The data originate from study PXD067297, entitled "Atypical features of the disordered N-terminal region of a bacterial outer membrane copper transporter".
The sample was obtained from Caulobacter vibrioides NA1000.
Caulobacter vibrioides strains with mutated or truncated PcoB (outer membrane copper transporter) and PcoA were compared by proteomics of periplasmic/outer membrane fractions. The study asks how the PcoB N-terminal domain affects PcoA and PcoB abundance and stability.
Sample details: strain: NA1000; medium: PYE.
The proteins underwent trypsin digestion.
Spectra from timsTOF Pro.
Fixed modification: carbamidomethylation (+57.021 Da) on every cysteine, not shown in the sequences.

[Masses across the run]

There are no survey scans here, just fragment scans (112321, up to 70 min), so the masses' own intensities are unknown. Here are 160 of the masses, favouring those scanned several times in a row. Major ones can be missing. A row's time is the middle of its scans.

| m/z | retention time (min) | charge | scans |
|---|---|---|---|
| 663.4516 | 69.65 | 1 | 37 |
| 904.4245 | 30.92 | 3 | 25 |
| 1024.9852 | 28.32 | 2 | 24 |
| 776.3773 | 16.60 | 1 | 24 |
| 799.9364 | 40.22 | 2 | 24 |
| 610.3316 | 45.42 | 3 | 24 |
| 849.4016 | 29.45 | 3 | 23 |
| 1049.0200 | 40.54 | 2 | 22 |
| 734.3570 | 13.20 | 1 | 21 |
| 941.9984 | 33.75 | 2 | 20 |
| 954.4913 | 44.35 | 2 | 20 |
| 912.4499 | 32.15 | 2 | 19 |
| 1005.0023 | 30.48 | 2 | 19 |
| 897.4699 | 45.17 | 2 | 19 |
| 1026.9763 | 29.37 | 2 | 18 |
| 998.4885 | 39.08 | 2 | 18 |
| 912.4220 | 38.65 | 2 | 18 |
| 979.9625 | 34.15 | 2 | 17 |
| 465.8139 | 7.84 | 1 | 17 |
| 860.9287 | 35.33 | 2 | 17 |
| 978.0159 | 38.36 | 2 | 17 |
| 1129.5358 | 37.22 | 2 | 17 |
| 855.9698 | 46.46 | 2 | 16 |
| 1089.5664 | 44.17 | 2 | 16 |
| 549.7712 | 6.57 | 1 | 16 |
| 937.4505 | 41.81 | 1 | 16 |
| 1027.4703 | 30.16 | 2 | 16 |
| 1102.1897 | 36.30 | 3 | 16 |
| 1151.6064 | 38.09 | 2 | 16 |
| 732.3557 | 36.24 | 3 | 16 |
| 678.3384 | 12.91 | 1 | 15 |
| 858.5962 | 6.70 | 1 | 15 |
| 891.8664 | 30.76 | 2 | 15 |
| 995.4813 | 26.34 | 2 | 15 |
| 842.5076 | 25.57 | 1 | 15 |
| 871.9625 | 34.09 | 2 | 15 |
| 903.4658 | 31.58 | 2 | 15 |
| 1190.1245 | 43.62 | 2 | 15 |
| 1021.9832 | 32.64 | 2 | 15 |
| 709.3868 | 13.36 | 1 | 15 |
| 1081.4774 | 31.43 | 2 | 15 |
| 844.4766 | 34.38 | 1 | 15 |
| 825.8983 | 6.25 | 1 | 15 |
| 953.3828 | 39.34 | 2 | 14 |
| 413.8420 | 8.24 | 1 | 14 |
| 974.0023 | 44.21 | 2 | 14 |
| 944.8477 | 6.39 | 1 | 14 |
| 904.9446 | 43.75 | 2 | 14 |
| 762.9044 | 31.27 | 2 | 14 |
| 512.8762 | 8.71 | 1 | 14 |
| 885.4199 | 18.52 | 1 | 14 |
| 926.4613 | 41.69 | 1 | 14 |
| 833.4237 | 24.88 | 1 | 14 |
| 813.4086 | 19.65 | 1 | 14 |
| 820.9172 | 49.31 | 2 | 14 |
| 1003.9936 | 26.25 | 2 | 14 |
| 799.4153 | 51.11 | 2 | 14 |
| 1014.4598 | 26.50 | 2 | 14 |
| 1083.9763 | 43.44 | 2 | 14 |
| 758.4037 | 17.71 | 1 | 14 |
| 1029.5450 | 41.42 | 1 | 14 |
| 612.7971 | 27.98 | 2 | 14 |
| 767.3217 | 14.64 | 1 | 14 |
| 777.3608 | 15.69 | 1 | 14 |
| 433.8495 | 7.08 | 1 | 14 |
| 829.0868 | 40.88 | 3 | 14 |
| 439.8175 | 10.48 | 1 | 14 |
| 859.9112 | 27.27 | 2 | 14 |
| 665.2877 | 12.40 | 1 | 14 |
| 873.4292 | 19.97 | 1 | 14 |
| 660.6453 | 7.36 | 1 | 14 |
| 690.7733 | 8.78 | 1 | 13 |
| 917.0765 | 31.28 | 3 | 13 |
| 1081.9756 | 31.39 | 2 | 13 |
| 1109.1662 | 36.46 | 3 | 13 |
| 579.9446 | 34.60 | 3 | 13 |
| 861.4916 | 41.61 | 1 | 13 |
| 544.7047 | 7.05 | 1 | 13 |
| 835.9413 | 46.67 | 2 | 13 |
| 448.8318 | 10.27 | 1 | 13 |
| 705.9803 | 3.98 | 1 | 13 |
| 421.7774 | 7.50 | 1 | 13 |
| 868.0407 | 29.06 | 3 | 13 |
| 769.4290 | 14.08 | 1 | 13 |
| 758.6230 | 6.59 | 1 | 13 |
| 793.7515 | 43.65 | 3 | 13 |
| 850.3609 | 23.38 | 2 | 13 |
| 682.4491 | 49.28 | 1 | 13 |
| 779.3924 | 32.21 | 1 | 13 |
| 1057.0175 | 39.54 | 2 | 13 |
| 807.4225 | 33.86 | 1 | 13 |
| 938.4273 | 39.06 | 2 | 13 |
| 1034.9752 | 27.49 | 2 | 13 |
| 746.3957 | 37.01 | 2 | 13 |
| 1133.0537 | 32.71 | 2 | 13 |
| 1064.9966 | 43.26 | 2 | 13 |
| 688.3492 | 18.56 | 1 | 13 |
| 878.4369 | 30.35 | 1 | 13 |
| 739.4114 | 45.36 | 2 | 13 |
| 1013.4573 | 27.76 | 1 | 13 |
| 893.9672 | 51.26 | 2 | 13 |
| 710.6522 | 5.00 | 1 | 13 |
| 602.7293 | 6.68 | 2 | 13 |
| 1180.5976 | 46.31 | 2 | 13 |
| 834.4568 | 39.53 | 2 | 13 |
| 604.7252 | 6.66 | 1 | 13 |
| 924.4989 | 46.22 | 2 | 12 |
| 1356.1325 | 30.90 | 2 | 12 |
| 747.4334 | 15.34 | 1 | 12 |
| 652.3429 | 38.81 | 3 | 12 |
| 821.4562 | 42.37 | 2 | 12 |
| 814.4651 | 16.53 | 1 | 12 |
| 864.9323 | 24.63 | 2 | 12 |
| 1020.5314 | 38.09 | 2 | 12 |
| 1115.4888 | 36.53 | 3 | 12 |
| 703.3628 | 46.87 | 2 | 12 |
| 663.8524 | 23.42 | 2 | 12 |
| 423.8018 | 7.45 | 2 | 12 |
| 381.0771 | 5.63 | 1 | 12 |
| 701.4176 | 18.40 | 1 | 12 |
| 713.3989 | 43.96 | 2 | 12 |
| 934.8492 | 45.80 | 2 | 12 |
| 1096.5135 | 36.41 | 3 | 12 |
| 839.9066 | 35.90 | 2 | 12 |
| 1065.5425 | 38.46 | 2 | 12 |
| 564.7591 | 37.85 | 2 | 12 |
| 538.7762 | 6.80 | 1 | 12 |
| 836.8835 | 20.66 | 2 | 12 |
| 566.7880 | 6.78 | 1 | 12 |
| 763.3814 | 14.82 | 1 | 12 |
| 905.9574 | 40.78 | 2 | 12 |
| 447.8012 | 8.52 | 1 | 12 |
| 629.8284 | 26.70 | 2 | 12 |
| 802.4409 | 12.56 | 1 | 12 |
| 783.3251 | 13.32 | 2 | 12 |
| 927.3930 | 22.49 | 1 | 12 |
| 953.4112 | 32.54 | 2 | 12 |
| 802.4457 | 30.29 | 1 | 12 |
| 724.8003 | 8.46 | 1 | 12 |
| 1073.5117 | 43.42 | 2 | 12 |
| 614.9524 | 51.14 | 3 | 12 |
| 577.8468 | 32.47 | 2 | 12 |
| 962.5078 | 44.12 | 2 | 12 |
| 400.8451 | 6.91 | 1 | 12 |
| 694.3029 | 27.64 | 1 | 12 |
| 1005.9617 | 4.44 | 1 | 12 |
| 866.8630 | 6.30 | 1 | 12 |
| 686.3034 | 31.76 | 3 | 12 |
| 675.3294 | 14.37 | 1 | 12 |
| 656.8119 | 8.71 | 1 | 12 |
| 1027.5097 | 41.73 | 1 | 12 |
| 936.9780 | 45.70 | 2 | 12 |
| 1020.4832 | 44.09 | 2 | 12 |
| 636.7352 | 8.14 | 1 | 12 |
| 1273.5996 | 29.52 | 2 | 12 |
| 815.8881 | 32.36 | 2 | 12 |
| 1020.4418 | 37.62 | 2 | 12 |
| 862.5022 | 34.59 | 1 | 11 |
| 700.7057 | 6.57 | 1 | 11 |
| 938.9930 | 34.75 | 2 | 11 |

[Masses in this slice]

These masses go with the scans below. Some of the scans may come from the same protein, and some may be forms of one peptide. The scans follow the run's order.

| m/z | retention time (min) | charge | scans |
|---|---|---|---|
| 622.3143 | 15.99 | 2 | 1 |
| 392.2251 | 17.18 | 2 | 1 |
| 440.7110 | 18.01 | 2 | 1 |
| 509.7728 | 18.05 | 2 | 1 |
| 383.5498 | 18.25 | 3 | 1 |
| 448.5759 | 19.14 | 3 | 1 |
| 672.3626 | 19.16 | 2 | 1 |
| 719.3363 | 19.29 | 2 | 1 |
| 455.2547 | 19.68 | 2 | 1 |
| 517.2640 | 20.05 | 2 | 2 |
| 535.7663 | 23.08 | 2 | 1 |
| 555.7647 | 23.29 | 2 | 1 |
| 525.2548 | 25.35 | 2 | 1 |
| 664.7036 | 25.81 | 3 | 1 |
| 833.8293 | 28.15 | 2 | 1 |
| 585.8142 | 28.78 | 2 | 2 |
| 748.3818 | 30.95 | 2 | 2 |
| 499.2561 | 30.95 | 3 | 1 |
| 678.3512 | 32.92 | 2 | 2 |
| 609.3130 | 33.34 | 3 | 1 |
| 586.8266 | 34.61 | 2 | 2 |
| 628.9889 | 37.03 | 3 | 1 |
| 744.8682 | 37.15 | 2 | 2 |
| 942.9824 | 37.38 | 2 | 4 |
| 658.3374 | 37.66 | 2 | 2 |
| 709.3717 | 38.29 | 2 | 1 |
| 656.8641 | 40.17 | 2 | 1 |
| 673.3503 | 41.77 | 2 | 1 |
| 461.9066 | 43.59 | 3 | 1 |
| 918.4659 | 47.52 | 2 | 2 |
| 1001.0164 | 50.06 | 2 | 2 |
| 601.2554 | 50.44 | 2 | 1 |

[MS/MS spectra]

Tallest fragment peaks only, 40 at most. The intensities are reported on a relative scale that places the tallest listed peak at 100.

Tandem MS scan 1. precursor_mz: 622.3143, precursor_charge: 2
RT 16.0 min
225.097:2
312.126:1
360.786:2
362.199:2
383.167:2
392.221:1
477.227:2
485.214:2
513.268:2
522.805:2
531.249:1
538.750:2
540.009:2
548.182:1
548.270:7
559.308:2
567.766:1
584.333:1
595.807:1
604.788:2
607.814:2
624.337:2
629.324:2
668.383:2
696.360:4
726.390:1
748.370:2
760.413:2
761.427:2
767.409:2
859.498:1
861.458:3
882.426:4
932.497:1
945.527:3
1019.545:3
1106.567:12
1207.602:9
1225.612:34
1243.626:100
Putative peptide: HSSATLVADNTK
Certainty: high
Fragment assignments: {"parent": 1243.626, "y11": 1106.567, "y5": 548.270, "b7": 696.360, "b9": 882.426, "y10": 1019.545, "y8": 861.458, "y3": 362.199, "b2": 225.097, "y7": 760.413, "b4": 383.167, "y4": 477.227, "b8": 767.409, "y6-H2O": 629.324, "y5-NH3": 531.249, "y9": 932.497, "b3": 312.126}

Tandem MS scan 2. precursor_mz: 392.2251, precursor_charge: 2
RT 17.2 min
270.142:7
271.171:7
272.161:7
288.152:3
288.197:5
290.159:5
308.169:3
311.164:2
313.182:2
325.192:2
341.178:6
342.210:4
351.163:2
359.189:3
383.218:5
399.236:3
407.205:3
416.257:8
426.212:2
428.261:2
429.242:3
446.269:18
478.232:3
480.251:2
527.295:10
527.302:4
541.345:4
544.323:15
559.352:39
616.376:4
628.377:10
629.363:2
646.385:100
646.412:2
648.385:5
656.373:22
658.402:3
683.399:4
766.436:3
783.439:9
Putative peptide: HSLSALR
Certainty: high
Fragment assignments: {"y6": 646.385, "y5": 559.352, "y4": 446.269, "y6-H2O": 628.377, "internal LSA": 272.161, "y2-NH3": 271.171, "parent-H2O²⁺": 383.218, "y3-NH3": 342.210, "y5-H2O": 541.345, "b5-H2O": 478.232, "y4-NH3": 429.242, "internal SLSA": 359.189, "b4-H2O": 407.205, "y4-H2O": 428.261, "y6-NH3": 629.363}

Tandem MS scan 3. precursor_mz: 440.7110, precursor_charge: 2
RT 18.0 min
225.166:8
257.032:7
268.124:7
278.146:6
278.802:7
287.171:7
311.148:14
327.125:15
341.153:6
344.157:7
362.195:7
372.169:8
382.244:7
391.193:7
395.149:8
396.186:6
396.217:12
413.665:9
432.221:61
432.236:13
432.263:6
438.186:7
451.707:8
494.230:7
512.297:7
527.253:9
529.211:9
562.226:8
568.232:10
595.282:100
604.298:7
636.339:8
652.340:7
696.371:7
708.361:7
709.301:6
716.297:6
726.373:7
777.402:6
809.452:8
Putative peptide: GDLYAADR
Certainty: fairly high
Fragment assignments: {"y5": 595.282, "y4": 432.221, "y6": 708.361, "y3-NH3": 344.157}

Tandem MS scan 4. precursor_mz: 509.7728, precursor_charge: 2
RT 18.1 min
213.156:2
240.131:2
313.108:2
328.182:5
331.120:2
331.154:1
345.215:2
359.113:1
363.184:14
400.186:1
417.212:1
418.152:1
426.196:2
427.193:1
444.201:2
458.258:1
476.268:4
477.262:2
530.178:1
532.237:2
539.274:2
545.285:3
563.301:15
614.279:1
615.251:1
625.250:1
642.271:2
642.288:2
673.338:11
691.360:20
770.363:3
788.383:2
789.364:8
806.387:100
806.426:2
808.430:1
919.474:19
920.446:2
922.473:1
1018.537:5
Putative peptide: VIDQSISEK
Certainty: high
Fragment assignments: {"y7": 806.387, "y6": 691.360, "y8": 919.474, "y5": 563.301, "y3": 363.184, "y6-H2O": 673.338, "y7-NH3": 789.364, "b3": 328.182, "parent": 1018.537, "y4": 476.268, "y5-H2O": 545.285, "b2": 213.156, "y7-H2O": 788.383, "y4-H2O": 458.258}

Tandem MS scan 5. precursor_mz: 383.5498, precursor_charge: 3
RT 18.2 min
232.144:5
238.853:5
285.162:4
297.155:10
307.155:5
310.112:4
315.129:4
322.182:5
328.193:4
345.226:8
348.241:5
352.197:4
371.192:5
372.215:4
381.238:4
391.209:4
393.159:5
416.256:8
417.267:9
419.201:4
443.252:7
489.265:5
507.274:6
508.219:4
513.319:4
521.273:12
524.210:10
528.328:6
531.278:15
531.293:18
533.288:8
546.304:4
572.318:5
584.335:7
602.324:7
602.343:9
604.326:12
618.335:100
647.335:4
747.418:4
Putative peptide: not identified

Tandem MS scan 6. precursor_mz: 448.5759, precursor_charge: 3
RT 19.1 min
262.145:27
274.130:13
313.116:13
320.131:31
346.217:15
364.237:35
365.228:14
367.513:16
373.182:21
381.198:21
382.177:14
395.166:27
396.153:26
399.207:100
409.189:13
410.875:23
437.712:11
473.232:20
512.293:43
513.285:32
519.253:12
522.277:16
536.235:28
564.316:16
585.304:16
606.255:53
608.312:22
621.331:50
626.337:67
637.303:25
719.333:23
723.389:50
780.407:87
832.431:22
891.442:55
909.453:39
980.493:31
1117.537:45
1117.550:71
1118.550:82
Putative peptide: LLHAEGPNLHSR
Certainty: high
Fragment assignments: {"y3": 399.207, "y7": 780.407, "y10 13C": 1118.550, "y10": 1117.550, "y5": 626.337, "y8-H2O": 891.442, "b6": 621.331, "y6": 723.389, "y4": 512.293, "y8": 909.453, "b3": 364.237, "y9": 980.493, "internal HAEG": 395.166, "b8": 832.431, "y3-H2O": 381.198, "b5": 564.316, "b11²⁺": 585.304, "b3-H2O": 346.217, "y3-NH3": 382.177}

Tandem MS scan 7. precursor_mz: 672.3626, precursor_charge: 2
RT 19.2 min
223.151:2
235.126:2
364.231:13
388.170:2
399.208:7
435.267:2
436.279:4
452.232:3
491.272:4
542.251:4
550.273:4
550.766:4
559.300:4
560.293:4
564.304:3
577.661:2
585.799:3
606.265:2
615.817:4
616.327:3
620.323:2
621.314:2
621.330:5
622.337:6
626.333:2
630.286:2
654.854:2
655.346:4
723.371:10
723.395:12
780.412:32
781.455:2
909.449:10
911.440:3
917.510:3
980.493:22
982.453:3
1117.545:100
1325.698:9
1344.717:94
The same neutral mass as scan 6, at another charge and at about the same time. The peaks in common include scan 6's b6, y3, y5, y6, y7, y8, y9 and y10.
Putative peptide: LLHAEGPNLHSR
Certainty: high
Fragment assignments: {"y10": 1117.545, "y7": 780.412, "y9": 980.493, "b3": 364.231, "y6": 723.395, "y8": 909.449, "y3": 399.208, "b6": 621.330, "y10-NH3²⁺": 550.766, "y10-H2O²⁺": 550.273, "y11²⁺": 615.817, "b5": 564.304, "y5": 626.333, "b4": 435.267}

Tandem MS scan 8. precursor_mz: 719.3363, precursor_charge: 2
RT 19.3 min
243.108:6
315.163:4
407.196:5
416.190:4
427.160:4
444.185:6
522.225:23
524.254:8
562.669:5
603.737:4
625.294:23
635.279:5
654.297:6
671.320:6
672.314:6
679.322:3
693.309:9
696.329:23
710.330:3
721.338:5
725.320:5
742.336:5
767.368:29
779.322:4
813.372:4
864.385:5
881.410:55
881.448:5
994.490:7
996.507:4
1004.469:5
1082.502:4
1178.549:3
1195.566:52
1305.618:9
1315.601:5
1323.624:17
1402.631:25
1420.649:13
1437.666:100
Putative peptide: NQGGSINAATGYER
Certainty: high
Fragment assignments: {"parent": 1437.666, "y8": 881.410, "y12": 1195.566, "y7": 767.368, "y5": 625.294, "y6": 696.329, "y13": 1323.624, "y13-H2O": 1305.618, "y9": 994.490, "b2": 243.108, "b5": 444.185, "y8-NH3": 864.385, "b8-NH3": 725.320, "b8": 742.336, "b9": 813.372, "a5": 416.190, "internal SIN": 315.163, "b5-NH3": 427.160, "y12-NH3": 1178.549, "parent-H2O²⁺": 710.330}

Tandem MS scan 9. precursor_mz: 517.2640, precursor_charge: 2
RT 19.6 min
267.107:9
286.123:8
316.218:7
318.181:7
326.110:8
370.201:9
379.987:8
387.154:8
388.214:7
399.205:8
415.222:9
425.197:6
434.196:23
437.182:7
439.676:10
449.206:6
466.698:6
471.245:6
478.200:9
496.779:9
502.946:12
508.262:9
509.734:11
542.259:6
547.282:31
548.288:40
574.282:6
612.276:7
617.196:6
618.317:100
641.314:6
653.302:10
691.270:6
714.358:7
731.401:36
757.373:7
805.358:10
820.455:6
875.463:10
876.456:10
Putative peptide: ASGSIAISGDR
Certainty: high
Fragment assignments: {"y6": 618.317, "y7": 731.401, "y5": 547.282, "y4": 434.196, "y9": 875.463, "parent-H2O²⁺": 508.262}

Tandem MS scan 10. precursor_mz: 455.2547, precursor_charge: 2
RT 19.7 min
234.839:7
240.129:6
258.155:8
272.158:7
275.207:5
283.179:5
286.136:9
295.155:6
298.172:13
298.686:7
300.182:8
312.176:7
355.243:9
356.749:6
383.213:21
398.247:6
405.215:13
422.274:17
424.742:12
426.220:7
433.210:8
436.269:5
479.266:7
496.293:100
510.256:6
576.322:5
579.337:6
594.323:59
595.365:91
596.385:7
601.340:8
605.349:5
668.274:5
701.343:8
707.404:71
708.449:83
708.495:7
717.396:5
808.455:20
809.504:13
Putative peptide: TTLGDFKK
Certainty: high
Fragment assignments: {"y6": 707.404, "y5": 594.323, "y7": 808.455, "y3": 422.274, "b3-H2O": 298.172, "internal LGD": 286.136, "internal LGDF": 433.210, "internal TLG": 272.158, "y2": 275.207}

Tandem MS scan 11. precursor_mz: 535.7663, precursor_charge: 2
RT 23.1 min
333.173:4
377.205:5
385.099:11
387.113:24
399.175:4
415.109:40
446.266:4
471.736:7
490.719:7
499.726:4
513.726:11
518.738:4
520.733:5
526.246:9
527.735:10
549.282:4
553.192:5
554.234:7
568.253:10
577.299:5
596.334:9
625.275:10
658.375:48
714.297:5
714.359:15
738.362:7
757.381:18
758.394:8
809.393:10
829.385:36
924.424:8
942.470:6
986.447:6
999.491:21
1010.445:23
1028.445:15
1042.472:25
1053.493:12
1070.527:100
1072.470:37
Putative peptide: AGIDHMLADK
Certainty: high
Fragment assignments: {"parent": 1070.527, "y7": 829.385, "y9": 999.491, "y6": 714.359, "b6": 625.275, "b8": 809.393, "b9": 924.424, "b7": 738.362, "y8²⁺": 471.736, "y8": 942.470, "y5": 577.299, "y3": 333.173, "y4": 446.266}

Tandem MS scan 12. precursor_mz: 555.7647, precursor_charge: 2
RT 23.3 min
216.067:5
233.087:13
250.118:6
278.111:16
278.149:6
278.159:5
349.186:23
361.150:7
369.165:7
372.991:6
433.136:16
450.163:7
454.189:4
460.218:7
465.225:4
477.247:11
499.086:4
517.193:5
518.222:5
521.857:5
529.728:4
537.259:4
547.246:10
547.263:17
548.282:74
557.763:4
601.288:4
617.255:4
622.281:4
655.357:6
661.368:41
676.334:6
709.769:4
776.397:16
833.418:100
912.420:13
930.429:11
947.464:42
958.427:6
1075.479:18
Putative peptide: YNGDIAQAMK
Certainty: high
Fragment assignments: {"y8": 833.418, "y5": 548.282, "y9": 947.464, "y6": 661.368, "y3": 349.186, "b4-NH3": 433.136, "b2": 278.111, "y7": 776.397, "y4": 477.247, "y9-NH3": 930.429, "parent-NH3²⁺": 547.246, "y4-NH3": 460.218, "b4": 450.163, "a2": 250.118, "y2": 278.149, "b6-NH3": 617.255, "y9-H2O²⁺": 465.225}

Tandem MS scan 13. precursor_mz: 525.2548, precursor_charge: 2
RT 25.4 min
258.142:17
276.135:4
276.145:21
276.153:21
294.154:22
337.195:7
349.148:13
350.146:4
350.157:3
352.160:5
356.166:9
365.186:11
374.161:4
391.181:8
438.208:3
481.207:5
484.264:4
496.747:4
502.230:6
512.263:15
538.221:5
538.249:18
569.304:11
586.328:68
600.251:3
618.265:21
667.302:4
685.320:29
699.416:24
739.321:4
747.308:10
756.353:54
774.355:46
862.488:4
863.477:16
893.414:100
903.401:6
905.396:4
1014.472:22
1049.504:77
Putative peptide: GVHAFFDEK
Certainty: high
Fragment assignments: {"y7": 893.414, "parent": 1049.504, "y6": 756.353, "b7": 774.355, "y5": 685.320, "b3": 294.154, "y2": 276.153, "b3-H2O": 276.145, "y4": 538.249, "y2-H2O": 258.142, "b5": 512.263, "y3": 391.181, "b8": 903.401, "internal AFFD": 481.207, "y3-NH3": 374.161, "y8²⁺": 496.747, "y6-NH3": 739.321, "a5": 484.264, "y5-H2O": 667.302, "y7-H2O²⁺": 438.208}

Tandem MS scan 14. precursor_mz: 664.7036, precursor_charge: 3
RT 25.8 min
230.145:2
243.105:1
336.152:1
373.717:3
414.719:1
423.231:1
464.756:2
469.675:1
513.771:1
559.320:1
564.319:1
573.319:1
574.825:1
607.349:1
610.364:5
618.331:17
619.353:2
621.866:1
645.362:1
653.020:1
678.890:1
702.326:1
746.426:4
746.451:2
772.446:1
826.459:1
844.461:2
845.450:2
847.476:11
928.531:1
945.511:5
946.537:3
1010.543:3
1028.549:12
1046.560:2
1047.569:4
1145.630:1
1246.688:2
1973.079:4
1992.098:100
Putative peptide: VSRPGIYATTVTKPAQFR
Certainty: fairly high
Fragment assignments: {"parent": 1992.098, "y5": 618.331, "b10-H2O": 1028.549, "y7": 847.476, "b6": 610.364, "b9": 945.511, "y6": 746.426, "y8": 946.537, "y6²⁺": 373.717, "b10": 1046.560, "b12": 1246.688, "b8": 844.461, "b11": 1145.630, "b4-NH3": 423.231, "y10²⁺": 574.825, "b8-H2O": 826.459, "b13-H2O²⁺": 678.890, "b11-H2O²⁺": 564.319, "y8-H2O": 928.531, "b11²⁺": 573.319, "internal YAT": 336.152}

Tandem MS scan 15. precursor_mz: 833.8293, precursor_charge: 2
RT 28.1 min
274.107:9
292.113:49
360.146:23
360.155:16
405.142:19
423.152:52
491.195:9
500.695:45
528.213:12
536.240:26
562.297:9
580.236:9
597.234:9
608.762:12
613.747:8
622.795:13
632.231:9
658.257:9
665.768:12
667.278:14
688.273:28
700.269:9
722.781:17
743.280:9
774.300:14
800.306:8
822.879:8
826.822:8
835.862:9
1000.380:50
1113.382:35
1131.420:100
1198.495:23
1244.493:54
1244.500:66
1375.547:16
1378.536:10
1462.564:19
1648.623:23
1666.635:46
Putative peptide: AFHDDNGQDMLMSGE
Certainty: fairly high
Fragment assignments: {"b10": 1131.420, "b11": 1244.500, "y4": 423.152, "b9": 1000.380, "y3": 292.113, "b9²⁺": 500.695, "b12²⁺": 688.273, "y5": 536.240, "y4-H2O": 405.142, "b13": 1462.564, "b13-H2O²⁺": 722.781, "b12": 1375.547, "y6": 667.278, "b6": 700.269, "y3-H2O": 274.107, "b11-H2O²⁺": 613.747}

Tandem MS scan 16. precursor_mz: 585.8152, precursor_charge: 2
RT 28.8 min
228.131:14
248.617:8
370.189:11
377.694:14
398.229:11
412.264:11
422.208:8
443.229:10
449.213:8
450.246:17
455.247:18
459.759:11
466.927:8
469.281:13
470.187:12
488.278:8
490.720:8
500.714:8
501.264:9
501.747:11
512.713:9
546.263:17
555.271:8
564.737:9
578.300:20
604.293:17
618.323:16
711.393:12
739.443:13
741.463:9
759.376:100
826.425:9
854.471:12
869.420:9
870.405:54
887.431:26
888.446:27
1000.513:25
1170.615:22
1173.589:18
Putative peptide: VAIQGVGHVGAY
Certainty: high
Fragment assignments: {"y8": 759.376, "y9-NH3": 870.405, "y9": 887.431, "y10": 1000.513, "parent": 1170.615, "y5": 546.263, "internal VGA": 228.131, "b5": 469.281, "b10²⁺": 459.759}

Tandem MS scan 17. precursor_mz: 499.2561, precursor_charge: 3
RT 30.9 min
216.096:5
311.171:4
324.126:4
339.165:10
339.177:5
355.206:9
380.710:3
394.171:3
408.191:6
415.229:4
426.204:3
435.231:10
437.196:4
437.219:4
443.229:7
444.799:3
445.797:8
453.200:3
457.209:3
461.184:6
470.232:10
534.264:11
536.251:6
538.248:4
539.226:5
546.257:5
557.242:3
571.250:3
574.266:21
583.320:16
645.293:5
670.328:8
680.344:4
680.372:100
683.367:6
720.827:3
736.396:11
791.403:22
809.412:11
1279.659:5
Putative peptide: MSQGGLLEPLDHAK
Certainty: high
Fragment assignments: {"y6": 680.372, "y7-H2O": 791.403, "b6": 574.266, "y5": 583.320, "internal PLDHA": 534.264, "y7": 809.412, "y4": 470.232, "y3": 355.206, "b7-NH3": 670.328, "b5": 461.184, "internal SQ": 216.096, "b6-NH3": 557.242}

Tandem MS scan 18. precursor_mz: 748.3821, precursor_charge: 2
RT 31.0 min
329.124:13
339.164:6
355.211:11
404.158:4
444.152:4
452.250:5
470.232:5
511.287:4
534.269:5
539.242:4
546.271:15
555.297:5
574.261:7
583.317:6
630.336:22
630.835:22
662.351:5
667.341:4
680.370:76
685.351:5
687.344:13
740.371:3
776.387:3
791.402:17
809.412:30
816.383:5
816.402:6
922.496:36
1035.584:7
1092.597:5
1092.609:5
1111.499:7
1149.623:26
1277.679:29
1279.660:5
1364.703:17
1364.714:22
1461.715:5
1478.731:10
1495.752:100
Same neutral mass as scan 17, at another charge and at about the same time. The peaks in common include scan 17's b6, y3, y4, y5, y6 and y7.
Putative peptide: MSQGGLLEPLDHAK
Certainty: high
Fragment assignments: {"parent": 1495.752, "y6": 680.370, "y8": 922.496, "y7": 809.412, "y12": 1277.679, "y11": 1149.623, "y12-NH3²⁺": 630.835, "y12-H2O²⁺": 630.336, "y13": 1364.714, "y7-H2O": 791.402, "a6": 546.271, "b3-H2O": 329.124, "b7": 687.344, "y3": 355.211, "b6": 574.261, "y9": 1035.584, "y5": 583.317, "b8": 816.383, "internal PLDHA": 534.269, "y4": 470.232, "y10": 1092.609, "y6-H2O": 662.351, "b4": 404.158, "b5-NH3": 444.152}

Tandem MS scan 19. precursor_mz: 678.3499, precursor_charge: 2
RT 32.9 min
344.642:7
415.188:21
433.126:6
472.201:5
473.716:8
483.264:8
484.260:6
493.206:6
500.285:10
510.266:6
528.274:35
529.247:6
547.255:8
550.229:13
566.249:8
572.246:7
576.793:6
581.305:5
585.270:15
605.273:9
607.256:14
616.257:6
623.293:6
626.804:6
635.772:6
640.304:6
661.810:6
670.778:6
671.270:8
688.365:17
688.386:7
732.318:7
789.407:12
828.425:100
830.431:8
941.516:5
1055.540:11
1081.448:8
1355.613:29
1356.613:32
Putative peptide: SVNNIPQDMLPK
Certainty: medium
Fragment assignments: {"y7": 828.425, "b5": 528.274, "b4": 415.188, "internal PQDML": 585.270, "y9": 1055.540, "b5-H2O": 510.266, "y10-NH3²⁺": 576.793, "y8": 941.516}

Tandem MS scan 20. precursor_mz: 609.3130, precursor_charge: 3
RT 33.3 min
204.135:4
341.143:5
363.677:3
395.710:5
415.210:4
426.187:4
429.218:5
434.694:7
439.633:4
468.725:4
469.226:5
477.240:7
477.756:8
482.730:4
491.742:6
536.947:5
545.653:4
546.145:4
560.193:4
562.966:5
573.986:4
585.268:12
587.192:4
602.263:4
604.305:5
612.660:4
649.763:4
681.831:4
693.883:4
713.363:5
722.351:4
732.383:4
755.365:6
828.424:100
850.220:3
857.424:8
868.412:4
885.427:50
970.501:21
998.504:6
Putative peptide: YLGHSVNNIPQDMLPK
Certainty: low
Fragment assignments: {"y7": 828.424, "b8": 885.427, "internal PQDML": 585.268, "a8": 857.424, "b8-NH3²⁺": 434.694, "b9": 998.504, "internal PQD": 341.143, "y6-H2O": 713.363, "b8-NH3": 868.412}

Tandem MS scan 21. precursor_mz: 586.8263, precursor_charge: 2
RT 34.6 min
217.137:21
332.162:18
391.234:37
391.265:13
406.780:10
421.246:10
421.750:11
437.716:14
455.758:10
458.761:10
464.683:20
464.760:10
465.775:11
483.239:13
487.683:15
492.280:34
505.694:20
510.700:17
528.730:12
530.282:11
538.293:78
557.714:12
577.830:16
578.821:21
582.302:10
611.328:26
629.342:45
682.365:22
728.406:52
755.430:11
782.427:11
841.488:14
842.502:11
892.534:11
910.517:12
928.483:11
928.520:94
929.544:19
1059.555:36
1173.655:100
Putative peptide: LMSLVHTPFK
Certainty: high
Fragment assignments: {"y8": 928.520, "y6": 728.406, "y5": 629.342, "y3": 391.234, "y9": 1059.555, "y4": 492.280, "y5-H2O": 611.328, "a2": 217.137, "b3": 332.162, "parent-H2O²⁺": 577.830, "y7": 841.488, "y8-H2O": 910.517, "y9²⁺": 530.282, "b7": 782.427, "y7²⁺ 13C": 421.750, "y8²⁺": 464.760, "y8-H2O²⁺": 455.758, "y7²⁺": 421.246}

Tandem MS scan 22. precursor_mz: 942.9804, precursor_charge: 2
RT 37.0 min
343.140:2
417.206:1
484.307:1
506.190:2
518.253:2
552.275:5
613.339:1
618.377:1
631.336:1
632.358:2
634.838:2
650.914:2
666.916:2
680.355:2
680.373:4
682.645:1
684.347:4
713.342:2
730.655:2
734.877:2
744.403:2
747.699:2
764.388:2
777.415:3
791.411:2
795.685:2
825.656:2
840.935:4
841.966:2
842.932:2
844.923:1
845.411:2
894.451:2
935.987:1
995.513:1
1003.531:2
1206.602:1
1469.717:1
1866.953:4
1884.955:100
Putative peptide: VPYGTLLCVSDKPLHGE
Certainty: high
Fragment assignments: {"y5": 552.275, "b15²⁺": 840.935, "y6": 680.373, "y12²⁺": 684.347, "b9": 1003.531, "y13²⁺": 734.877, "b5": 518.253, "b6": 631.336, "b4": 417.206, "b6-H2O": 613.339, "y15²⁺": 844.923}

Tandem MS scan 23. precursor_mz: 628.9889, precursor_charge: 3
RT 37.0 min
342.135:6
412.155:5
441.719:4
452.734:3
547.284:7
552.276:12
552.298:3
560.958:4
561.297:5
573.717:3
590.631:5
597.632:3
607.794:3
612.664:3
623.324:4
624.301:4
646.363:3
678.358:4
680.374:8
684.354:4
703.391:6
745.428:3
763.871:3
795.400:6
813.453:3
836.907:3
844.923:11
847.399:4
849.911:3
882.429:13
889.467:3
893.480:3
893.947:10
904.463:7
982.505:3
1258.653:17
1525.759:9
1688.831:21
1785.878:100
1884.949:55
Same neutral mass as scan 22, in a different charge state and at about the same time. Recurring here: scan 22's y5, y6, y12²⁺ and y15²⁺.
Putative peptide: VPYGTLLCVSDKPLHGE
Certainty: high
Fragment assignments: {"y16": 1785.878, "parent": 1884.949, "y15": 1688.831, "y8": 882.429, "y5": 552.276, "y15²⁺": 844.923, "y14": 1525.759, "y6": 680.374, "b8": 904.463, "y7": 795.400, "y3": 342.135, "parent-NH3³⁺": 623.324, "y12²⁺": 684.354, "y8²⁺": 441.719}

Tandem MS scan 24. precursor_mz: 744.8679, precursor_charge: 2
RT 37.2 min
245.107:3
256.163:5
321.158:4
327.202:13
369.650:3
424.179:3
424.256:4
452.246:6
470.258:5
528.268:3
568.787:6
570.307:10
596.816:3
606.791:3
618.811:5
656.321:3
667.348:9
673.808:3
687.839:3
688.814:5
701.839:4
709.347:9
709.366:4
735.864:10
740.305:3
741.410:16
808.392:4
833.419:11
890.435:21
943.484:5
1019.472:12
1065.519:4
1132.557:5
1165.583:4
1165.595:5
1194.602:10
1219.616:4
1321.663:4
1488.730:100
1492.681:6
Putative peptide: APTSIEGPDGLRFE
Certainty: high
Fragment assignments: {"parent": 1488.730, "y8": 890.435, "y9": 1019.472, "parent-H2O²⁺": 735.864, "b12": 1194.602, "y13²⁺": 709.347, "b5-H2O": 452.246, "b5": 470.258, "y10": 1132.557, "b7": 656.321}

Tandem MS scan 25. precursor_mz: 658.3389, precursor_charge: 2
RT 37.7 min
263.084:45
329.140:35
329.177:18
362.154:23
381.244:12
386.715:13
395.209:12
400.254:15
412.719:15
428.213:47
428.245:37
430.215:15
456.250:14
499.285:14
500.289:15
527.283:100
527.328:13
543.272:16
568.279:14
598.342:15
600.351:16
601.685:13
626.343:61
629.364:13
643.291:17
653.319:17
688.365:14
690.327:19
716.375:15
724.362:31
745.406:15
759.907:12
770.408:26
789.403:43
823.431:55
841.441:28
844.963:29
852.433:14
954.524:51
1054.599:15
Putative peptide: VADAAVVGSALVDE
Certainty: high
Fragment assignments: {"b6": 527.283, "b7": 626.343, "b10-H2O": 823.431, "b11": 954.524, "b5": 428.213, "y2": 263.084, "y8": 789.403, "b10": 841.441, "b9": 770.408, "y3": 362.154, "y7": 690.327, "a6": 499.285}

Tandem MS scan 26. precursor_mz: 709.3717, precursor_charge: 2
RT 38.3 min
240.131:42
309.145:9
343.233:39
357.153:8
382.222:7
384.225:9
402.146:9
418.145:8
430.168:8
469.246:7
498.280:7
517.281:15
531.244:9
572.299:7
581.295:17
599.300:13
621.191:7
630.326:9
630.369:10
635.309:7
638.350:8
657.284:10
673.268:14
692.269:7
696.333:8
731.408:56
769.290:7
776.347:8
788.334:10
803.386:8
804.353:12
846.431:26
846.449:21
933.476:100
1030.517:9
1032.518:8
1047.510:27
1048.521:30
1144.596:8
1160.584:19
Putative peptide: GSLINSDTLCIPK
Certainty: high
Fragment assignments: {"y8": 933.476, "y6": 731.408, "b3-H2O": 240.131, "y9 13C": 1048.521, "y9": 1047.510, "y7": 846.431, "y10": 1160.584, "y4": 517.281, "y5": 630.369, "b6": 572.299}

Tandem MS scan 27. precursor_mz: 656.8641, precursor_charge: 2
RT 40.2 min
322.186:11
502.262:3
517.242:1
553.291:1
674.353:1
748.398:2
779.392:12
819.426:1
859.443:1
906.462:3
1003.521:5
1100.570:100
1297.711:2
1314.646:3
Putative peptide: LVPPSALTPDFR
Certainty: high
Fragment assignments: {"y10": 1100.570, "y2": 322.186, "y9": 1003.521, "y9²⁺": 502.262, "y8": 906.462, "y6": 748.398, "y4-NH3": 517.242, "y7": 819.426}

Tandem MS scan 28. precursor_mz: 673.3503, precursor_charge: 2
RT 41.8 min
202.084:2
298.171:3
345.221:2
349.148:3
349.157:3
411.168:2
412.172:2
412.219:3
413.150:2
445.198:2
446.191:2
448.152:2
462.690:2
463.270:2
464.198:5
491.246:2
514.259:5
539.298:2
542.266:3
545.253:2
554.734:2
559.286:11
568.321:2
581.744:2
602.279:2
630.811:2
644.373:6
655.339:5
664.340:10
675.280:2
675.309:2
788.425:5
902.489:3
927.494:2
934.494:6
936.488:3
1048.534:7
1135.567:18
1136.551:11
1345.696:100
Putative peptide: PISNFLPISDDK
Certainty: fairly high
Fragment assignments: {"parent": 1345.696, "y10": 1135.567, "b5": 559.286, "parent-H2O²⁺": 664.340, "y9": 1048.534, "y8": 934.494, "y4": 464.198, "b6-NH3": 655.339, "b4": 412.219, "b5-NH3": 542.266, "b3": 298.171, "internal SNF": 349.148, "y4-H2O": 446.191}

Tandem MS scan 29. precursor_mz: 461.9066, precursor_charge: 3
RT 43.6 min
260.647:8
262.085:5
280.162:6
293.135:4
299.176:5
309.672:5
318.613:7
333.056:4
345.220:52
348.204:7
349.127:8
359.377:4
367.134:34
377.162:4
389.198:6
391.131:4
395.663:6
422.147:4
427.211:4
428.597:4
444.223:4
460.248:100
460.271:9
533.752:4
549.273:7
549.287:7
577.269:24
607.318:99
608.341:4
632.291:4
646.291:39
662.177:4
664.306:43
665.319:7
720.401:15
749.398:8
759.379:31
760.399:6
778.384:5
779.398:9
Putative peptide: DNHPLSLFDGLR
Certainty: high
Fragment assignments: {"y4": 460.248, "y5": 607.318, "y3": 345.220, "b6": 664.306, "b6-H2O": 646.291, "b3": 367.134, "b7-H2O": 759.379, "b5": 577.269, "y6": 720.401, "b3-H2O": 349.127, "a5": 549.273, "b7²⁺": 389.198}

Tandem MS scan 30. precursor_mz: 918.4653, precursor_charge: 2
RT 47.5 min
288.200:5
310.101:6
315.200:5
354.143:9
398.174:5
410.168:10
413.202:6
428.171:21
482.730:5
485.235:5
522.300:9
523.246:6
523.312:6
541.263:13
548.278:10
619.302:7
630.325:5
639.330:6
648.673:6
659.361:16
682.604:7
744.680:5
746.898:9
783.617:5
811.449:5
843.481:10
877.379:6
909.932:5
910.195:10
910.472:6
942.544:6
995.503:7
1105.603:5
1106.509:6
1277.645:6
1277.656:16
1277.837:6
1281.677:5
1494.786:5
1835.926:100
Putative peptide: DTQTIGDYVLAHAYLR
Certainty: fairly high
Fragment assignments: {"parent": 1835.926, "b4-H2O": 428.171, "y5": 659.361, "y11": 1277.656, "b5-H2O": 541.263, "y7": 843.481, "y4": 522.300, "y8": 942.544, "y11²⁺": 639.330, "y2": 288.200, "y9": 1105.603, "y11-H2O²⁺": 630.325, "parent-NH3²⁺": 909.932}

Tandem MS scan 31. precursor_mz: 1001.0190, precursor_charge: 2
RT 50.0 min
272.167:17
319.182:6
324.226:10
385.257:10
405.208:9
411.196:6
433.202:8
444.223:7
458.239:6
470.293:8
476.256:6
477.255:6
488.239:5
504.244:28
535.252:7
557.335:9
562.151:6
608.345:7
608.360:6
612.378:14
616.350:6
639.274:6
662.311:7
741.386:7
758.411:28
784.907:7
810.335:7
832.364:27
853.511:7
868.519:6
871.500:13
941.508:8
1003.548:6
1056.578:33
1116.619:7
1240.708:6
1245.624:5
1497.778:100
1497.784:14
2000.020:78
Putative peptide: ADVFAPCALGGAISNATLPR
Certainty: high
Fragment assignments: {"y11": 1056.578, "y7": 758.411, "b5": 504.244, "b8": 832.364, "y2": 272.167, "y15": 1497.784, "y8": 871.500, "y3": 385.257, "y5": 557.335, "b4": 433.202, "y16²⁺": 784.907, "y7-NH3": 741.386, "y13": 1240.708}

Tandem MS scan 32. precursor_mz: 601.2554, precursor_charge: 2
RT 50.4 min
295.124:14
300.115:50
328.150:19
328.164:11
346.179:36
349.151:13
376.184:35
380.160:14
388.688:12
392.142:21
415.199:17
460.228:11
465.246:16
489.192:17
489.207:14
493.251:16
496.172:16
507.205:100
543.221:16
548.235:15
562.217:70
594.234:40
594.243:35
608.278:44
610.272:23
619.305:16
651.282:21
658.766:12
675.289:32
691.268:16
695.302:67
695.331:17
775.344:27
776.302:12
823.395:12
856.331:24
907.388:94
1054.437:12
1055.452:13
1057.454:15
Putative peptide: MTLFDSPDFE
Certainty: high
Fragment assignments: {"y4": 507.205, "b8": 907.388, "b6": 695.302, "internal DSP": 300.115, "b5": 608.278, "b3": 346.179, "internal LFD": 376.184, "y5": 594.243, "y7": 856.331, "y3-H2O": 392.142, "y4-H2O": 489.192, "b4": 493.251, "y6-H2O": 691.268, "y2": 295.124, "b9": 1054.437, "b3-H2O": 328.164}

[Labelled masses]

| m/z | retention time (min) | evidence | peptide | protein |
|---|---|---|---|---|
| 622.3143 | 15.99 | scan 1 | HSSATLVADNTK | AcrR-family transcriptional regulator (A0A0H3C6V4) |
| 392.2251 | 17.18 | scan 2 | HSLSALR | amn |
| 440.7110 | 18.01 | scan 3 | GDLYAADR | Zinc protease (A0A0H3CBS2) |
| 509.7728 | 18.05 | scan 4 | VIDQSISEK | Glutamate dehydrogenase/leucine dehydrogenase (A0A0H3CBC2) |
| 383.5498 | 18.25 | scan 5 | unknown | - |
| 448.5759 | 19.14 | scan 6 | LLHAEGPNLHSR | amn |
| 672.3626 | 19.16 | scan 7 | LLHAEGPNLHSR | amn |
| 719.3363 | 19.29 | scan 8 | NQGGSINAATGYER | Zinc protease (A0A0H3CBS2) |
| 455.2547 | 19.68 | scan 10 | TTLGDFKK | Putrescine-binding periplasmic protein (A0A0H3CBV6) |
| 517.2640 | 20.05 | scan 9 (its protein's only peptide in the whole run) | ASGSIAISGDR | Cation efflux family transporter (A0A0H3CFU7) (rests on one peptide) |
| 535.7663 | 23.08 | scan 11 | AGIDHMLADK | Uncharacterized protein (A0A0H3C4U1) |
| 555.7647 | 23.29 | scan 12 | YNGDIAQAMK | Putrescine-binding periplasmic protein (A0A0H3CBV6) |
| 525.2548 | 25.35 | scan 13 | GVHAFFDEK | Glutamate dehydrogenase/leucine dehydrogenase (A0A0H3CBC2) |
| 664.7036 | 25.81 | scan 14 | VSRPGIYATTVTKPAQFR | amn |
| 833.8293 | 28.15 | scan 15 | AFHDDNGQDMLMSGE | Putrescine-binding periplasmic protein (A0A0H3CBV6) |
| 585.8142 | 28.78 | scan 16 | VAIQGVGHVGAY | Glutamate dehydrogenase/leucine dehydrogenase (A0A0H3CBC2) |
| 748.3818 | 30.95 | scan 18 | MSQGGLLEPLDHAK | Putrescine-binding periplasmic protein (A0A0H3CBV6) |
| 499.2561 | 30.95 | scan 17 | MSQGGLLEPLDHAK | Putrescine-binding periplasmic protein (A0A0H3CBV6) |
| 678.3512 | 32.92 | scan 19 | SVNNIPQDMLPK (uncertain) | Putrescine-binding periplasmic protein (A0A0H3CBV6), if the peptide is right |
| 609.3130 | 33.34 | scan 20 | YLGHSVNNIPQDMLPK (uncertain) | Putrescine-binding periplasmic protein (A0A0H3CBV6), if the peptide is right |
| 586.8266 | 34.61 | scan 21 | LMSLVHTPFK | AcrR-family transcriptional regulator (A0A0H3C6V4) |
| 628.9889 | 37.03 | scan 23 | VPYGTLLCVSDKPLHGE | amn |
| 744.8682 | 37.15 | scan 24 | APTSIEGPDGLRFE | Uncharacterized protein (A0A0H3C4U1) |
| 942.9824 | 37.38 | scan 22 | VPYGTLLCVSDKPLHGE | amn |
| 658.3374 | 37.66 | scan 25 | VADAAVVGSALVDE | trpA |
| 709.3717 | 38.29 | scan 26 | GSLINSDTLCIPK | Putrescine-binding periplasmic protein (A0A0H3CBV6) |
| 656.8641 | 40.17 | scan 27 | LVPPSALTPDFR | Pyridine nucleotide-disulfide oxidoreductase domain-containing protein 2 (A0A0H3CEC1) |
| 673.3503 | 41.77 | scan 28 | PISNFLPISDDK | Pyridine nucleotide-disulfide oxidoreductase domain-containing protein 2 (A0A0H3CEC1) |
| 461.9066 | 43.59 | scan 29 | DNHPLSLFDGLR | amn |
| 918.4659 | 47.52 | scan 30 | DTQTIGDYVLAHAYLR | amn |
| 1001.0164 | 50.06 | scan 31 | ADVFAPCALGGAISNATLPR | Glutamate dehydrogenase/leucine dehydrogenase (A0A0H3CBC2) |
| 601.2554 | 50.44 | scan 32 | MTLFDSPDFE | Glutamate dehydrogenase/leucine dehydrogenase (A0A0H3CBC2) |

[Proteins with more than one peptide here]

- Scans 1 and 21: 2 peptides of AcrR-family transcriptional regulator (CCNA_01235, A0A0H3C6V4). These scans cover residues 88-97 and 131-142 of its 210 residues.
- Scans 2, 6, 7, 14, 22, 23, 29 and 30: 6 peptides of AMP nucleosidase (amn, A0A0H3C461). These scans cover residues 74-91, 167-178, 311-326, 387-393, 418-434 and 462-473 of its 484 residues.
- Scans 3 and 8: 2 peptides of Zinc protease (CCNA_03509, A0A0H3CBS2). These scans cover residues 71-84 and 177-184 of its 423 residues.
- Scans 4, 13, 16, 31 and 32: 5 peptides of Glutamate dehydrogenase/leucine dehydrogenase (CCNA_02164, A0A0H3CBC2). These scans cover residues 1-10, 14-22, 175-186, 230-249 and 325-333 of its 353 residues.
- Scans 10, 12, 15, 17, 18 and 26: 5 peptides of Putrescine-binding periplasmic protein (CCNA_03239, A0A0H3CBV6). These scans cover residues 62-69, 110-123, 228-242, 249-258 and 271-283 of its 368 residues. Scans 19 and 20 may belong here too.
- Scans 11 and 24: 2 peptides of Uncharacterized protein (CCNA_00499, A0A0H3C4U1). These scans cover residues 39-48 and 103-116 of its 121 residues.
- Scans 27 and 28: 2 peptides of Pyridine nucleotide-disulfide oxidoreductase domain-containing protein 2 (CCNA_03221, A0A0H3CEC1). These scans cover residues 87-98 and 308-319 of its 543 residues.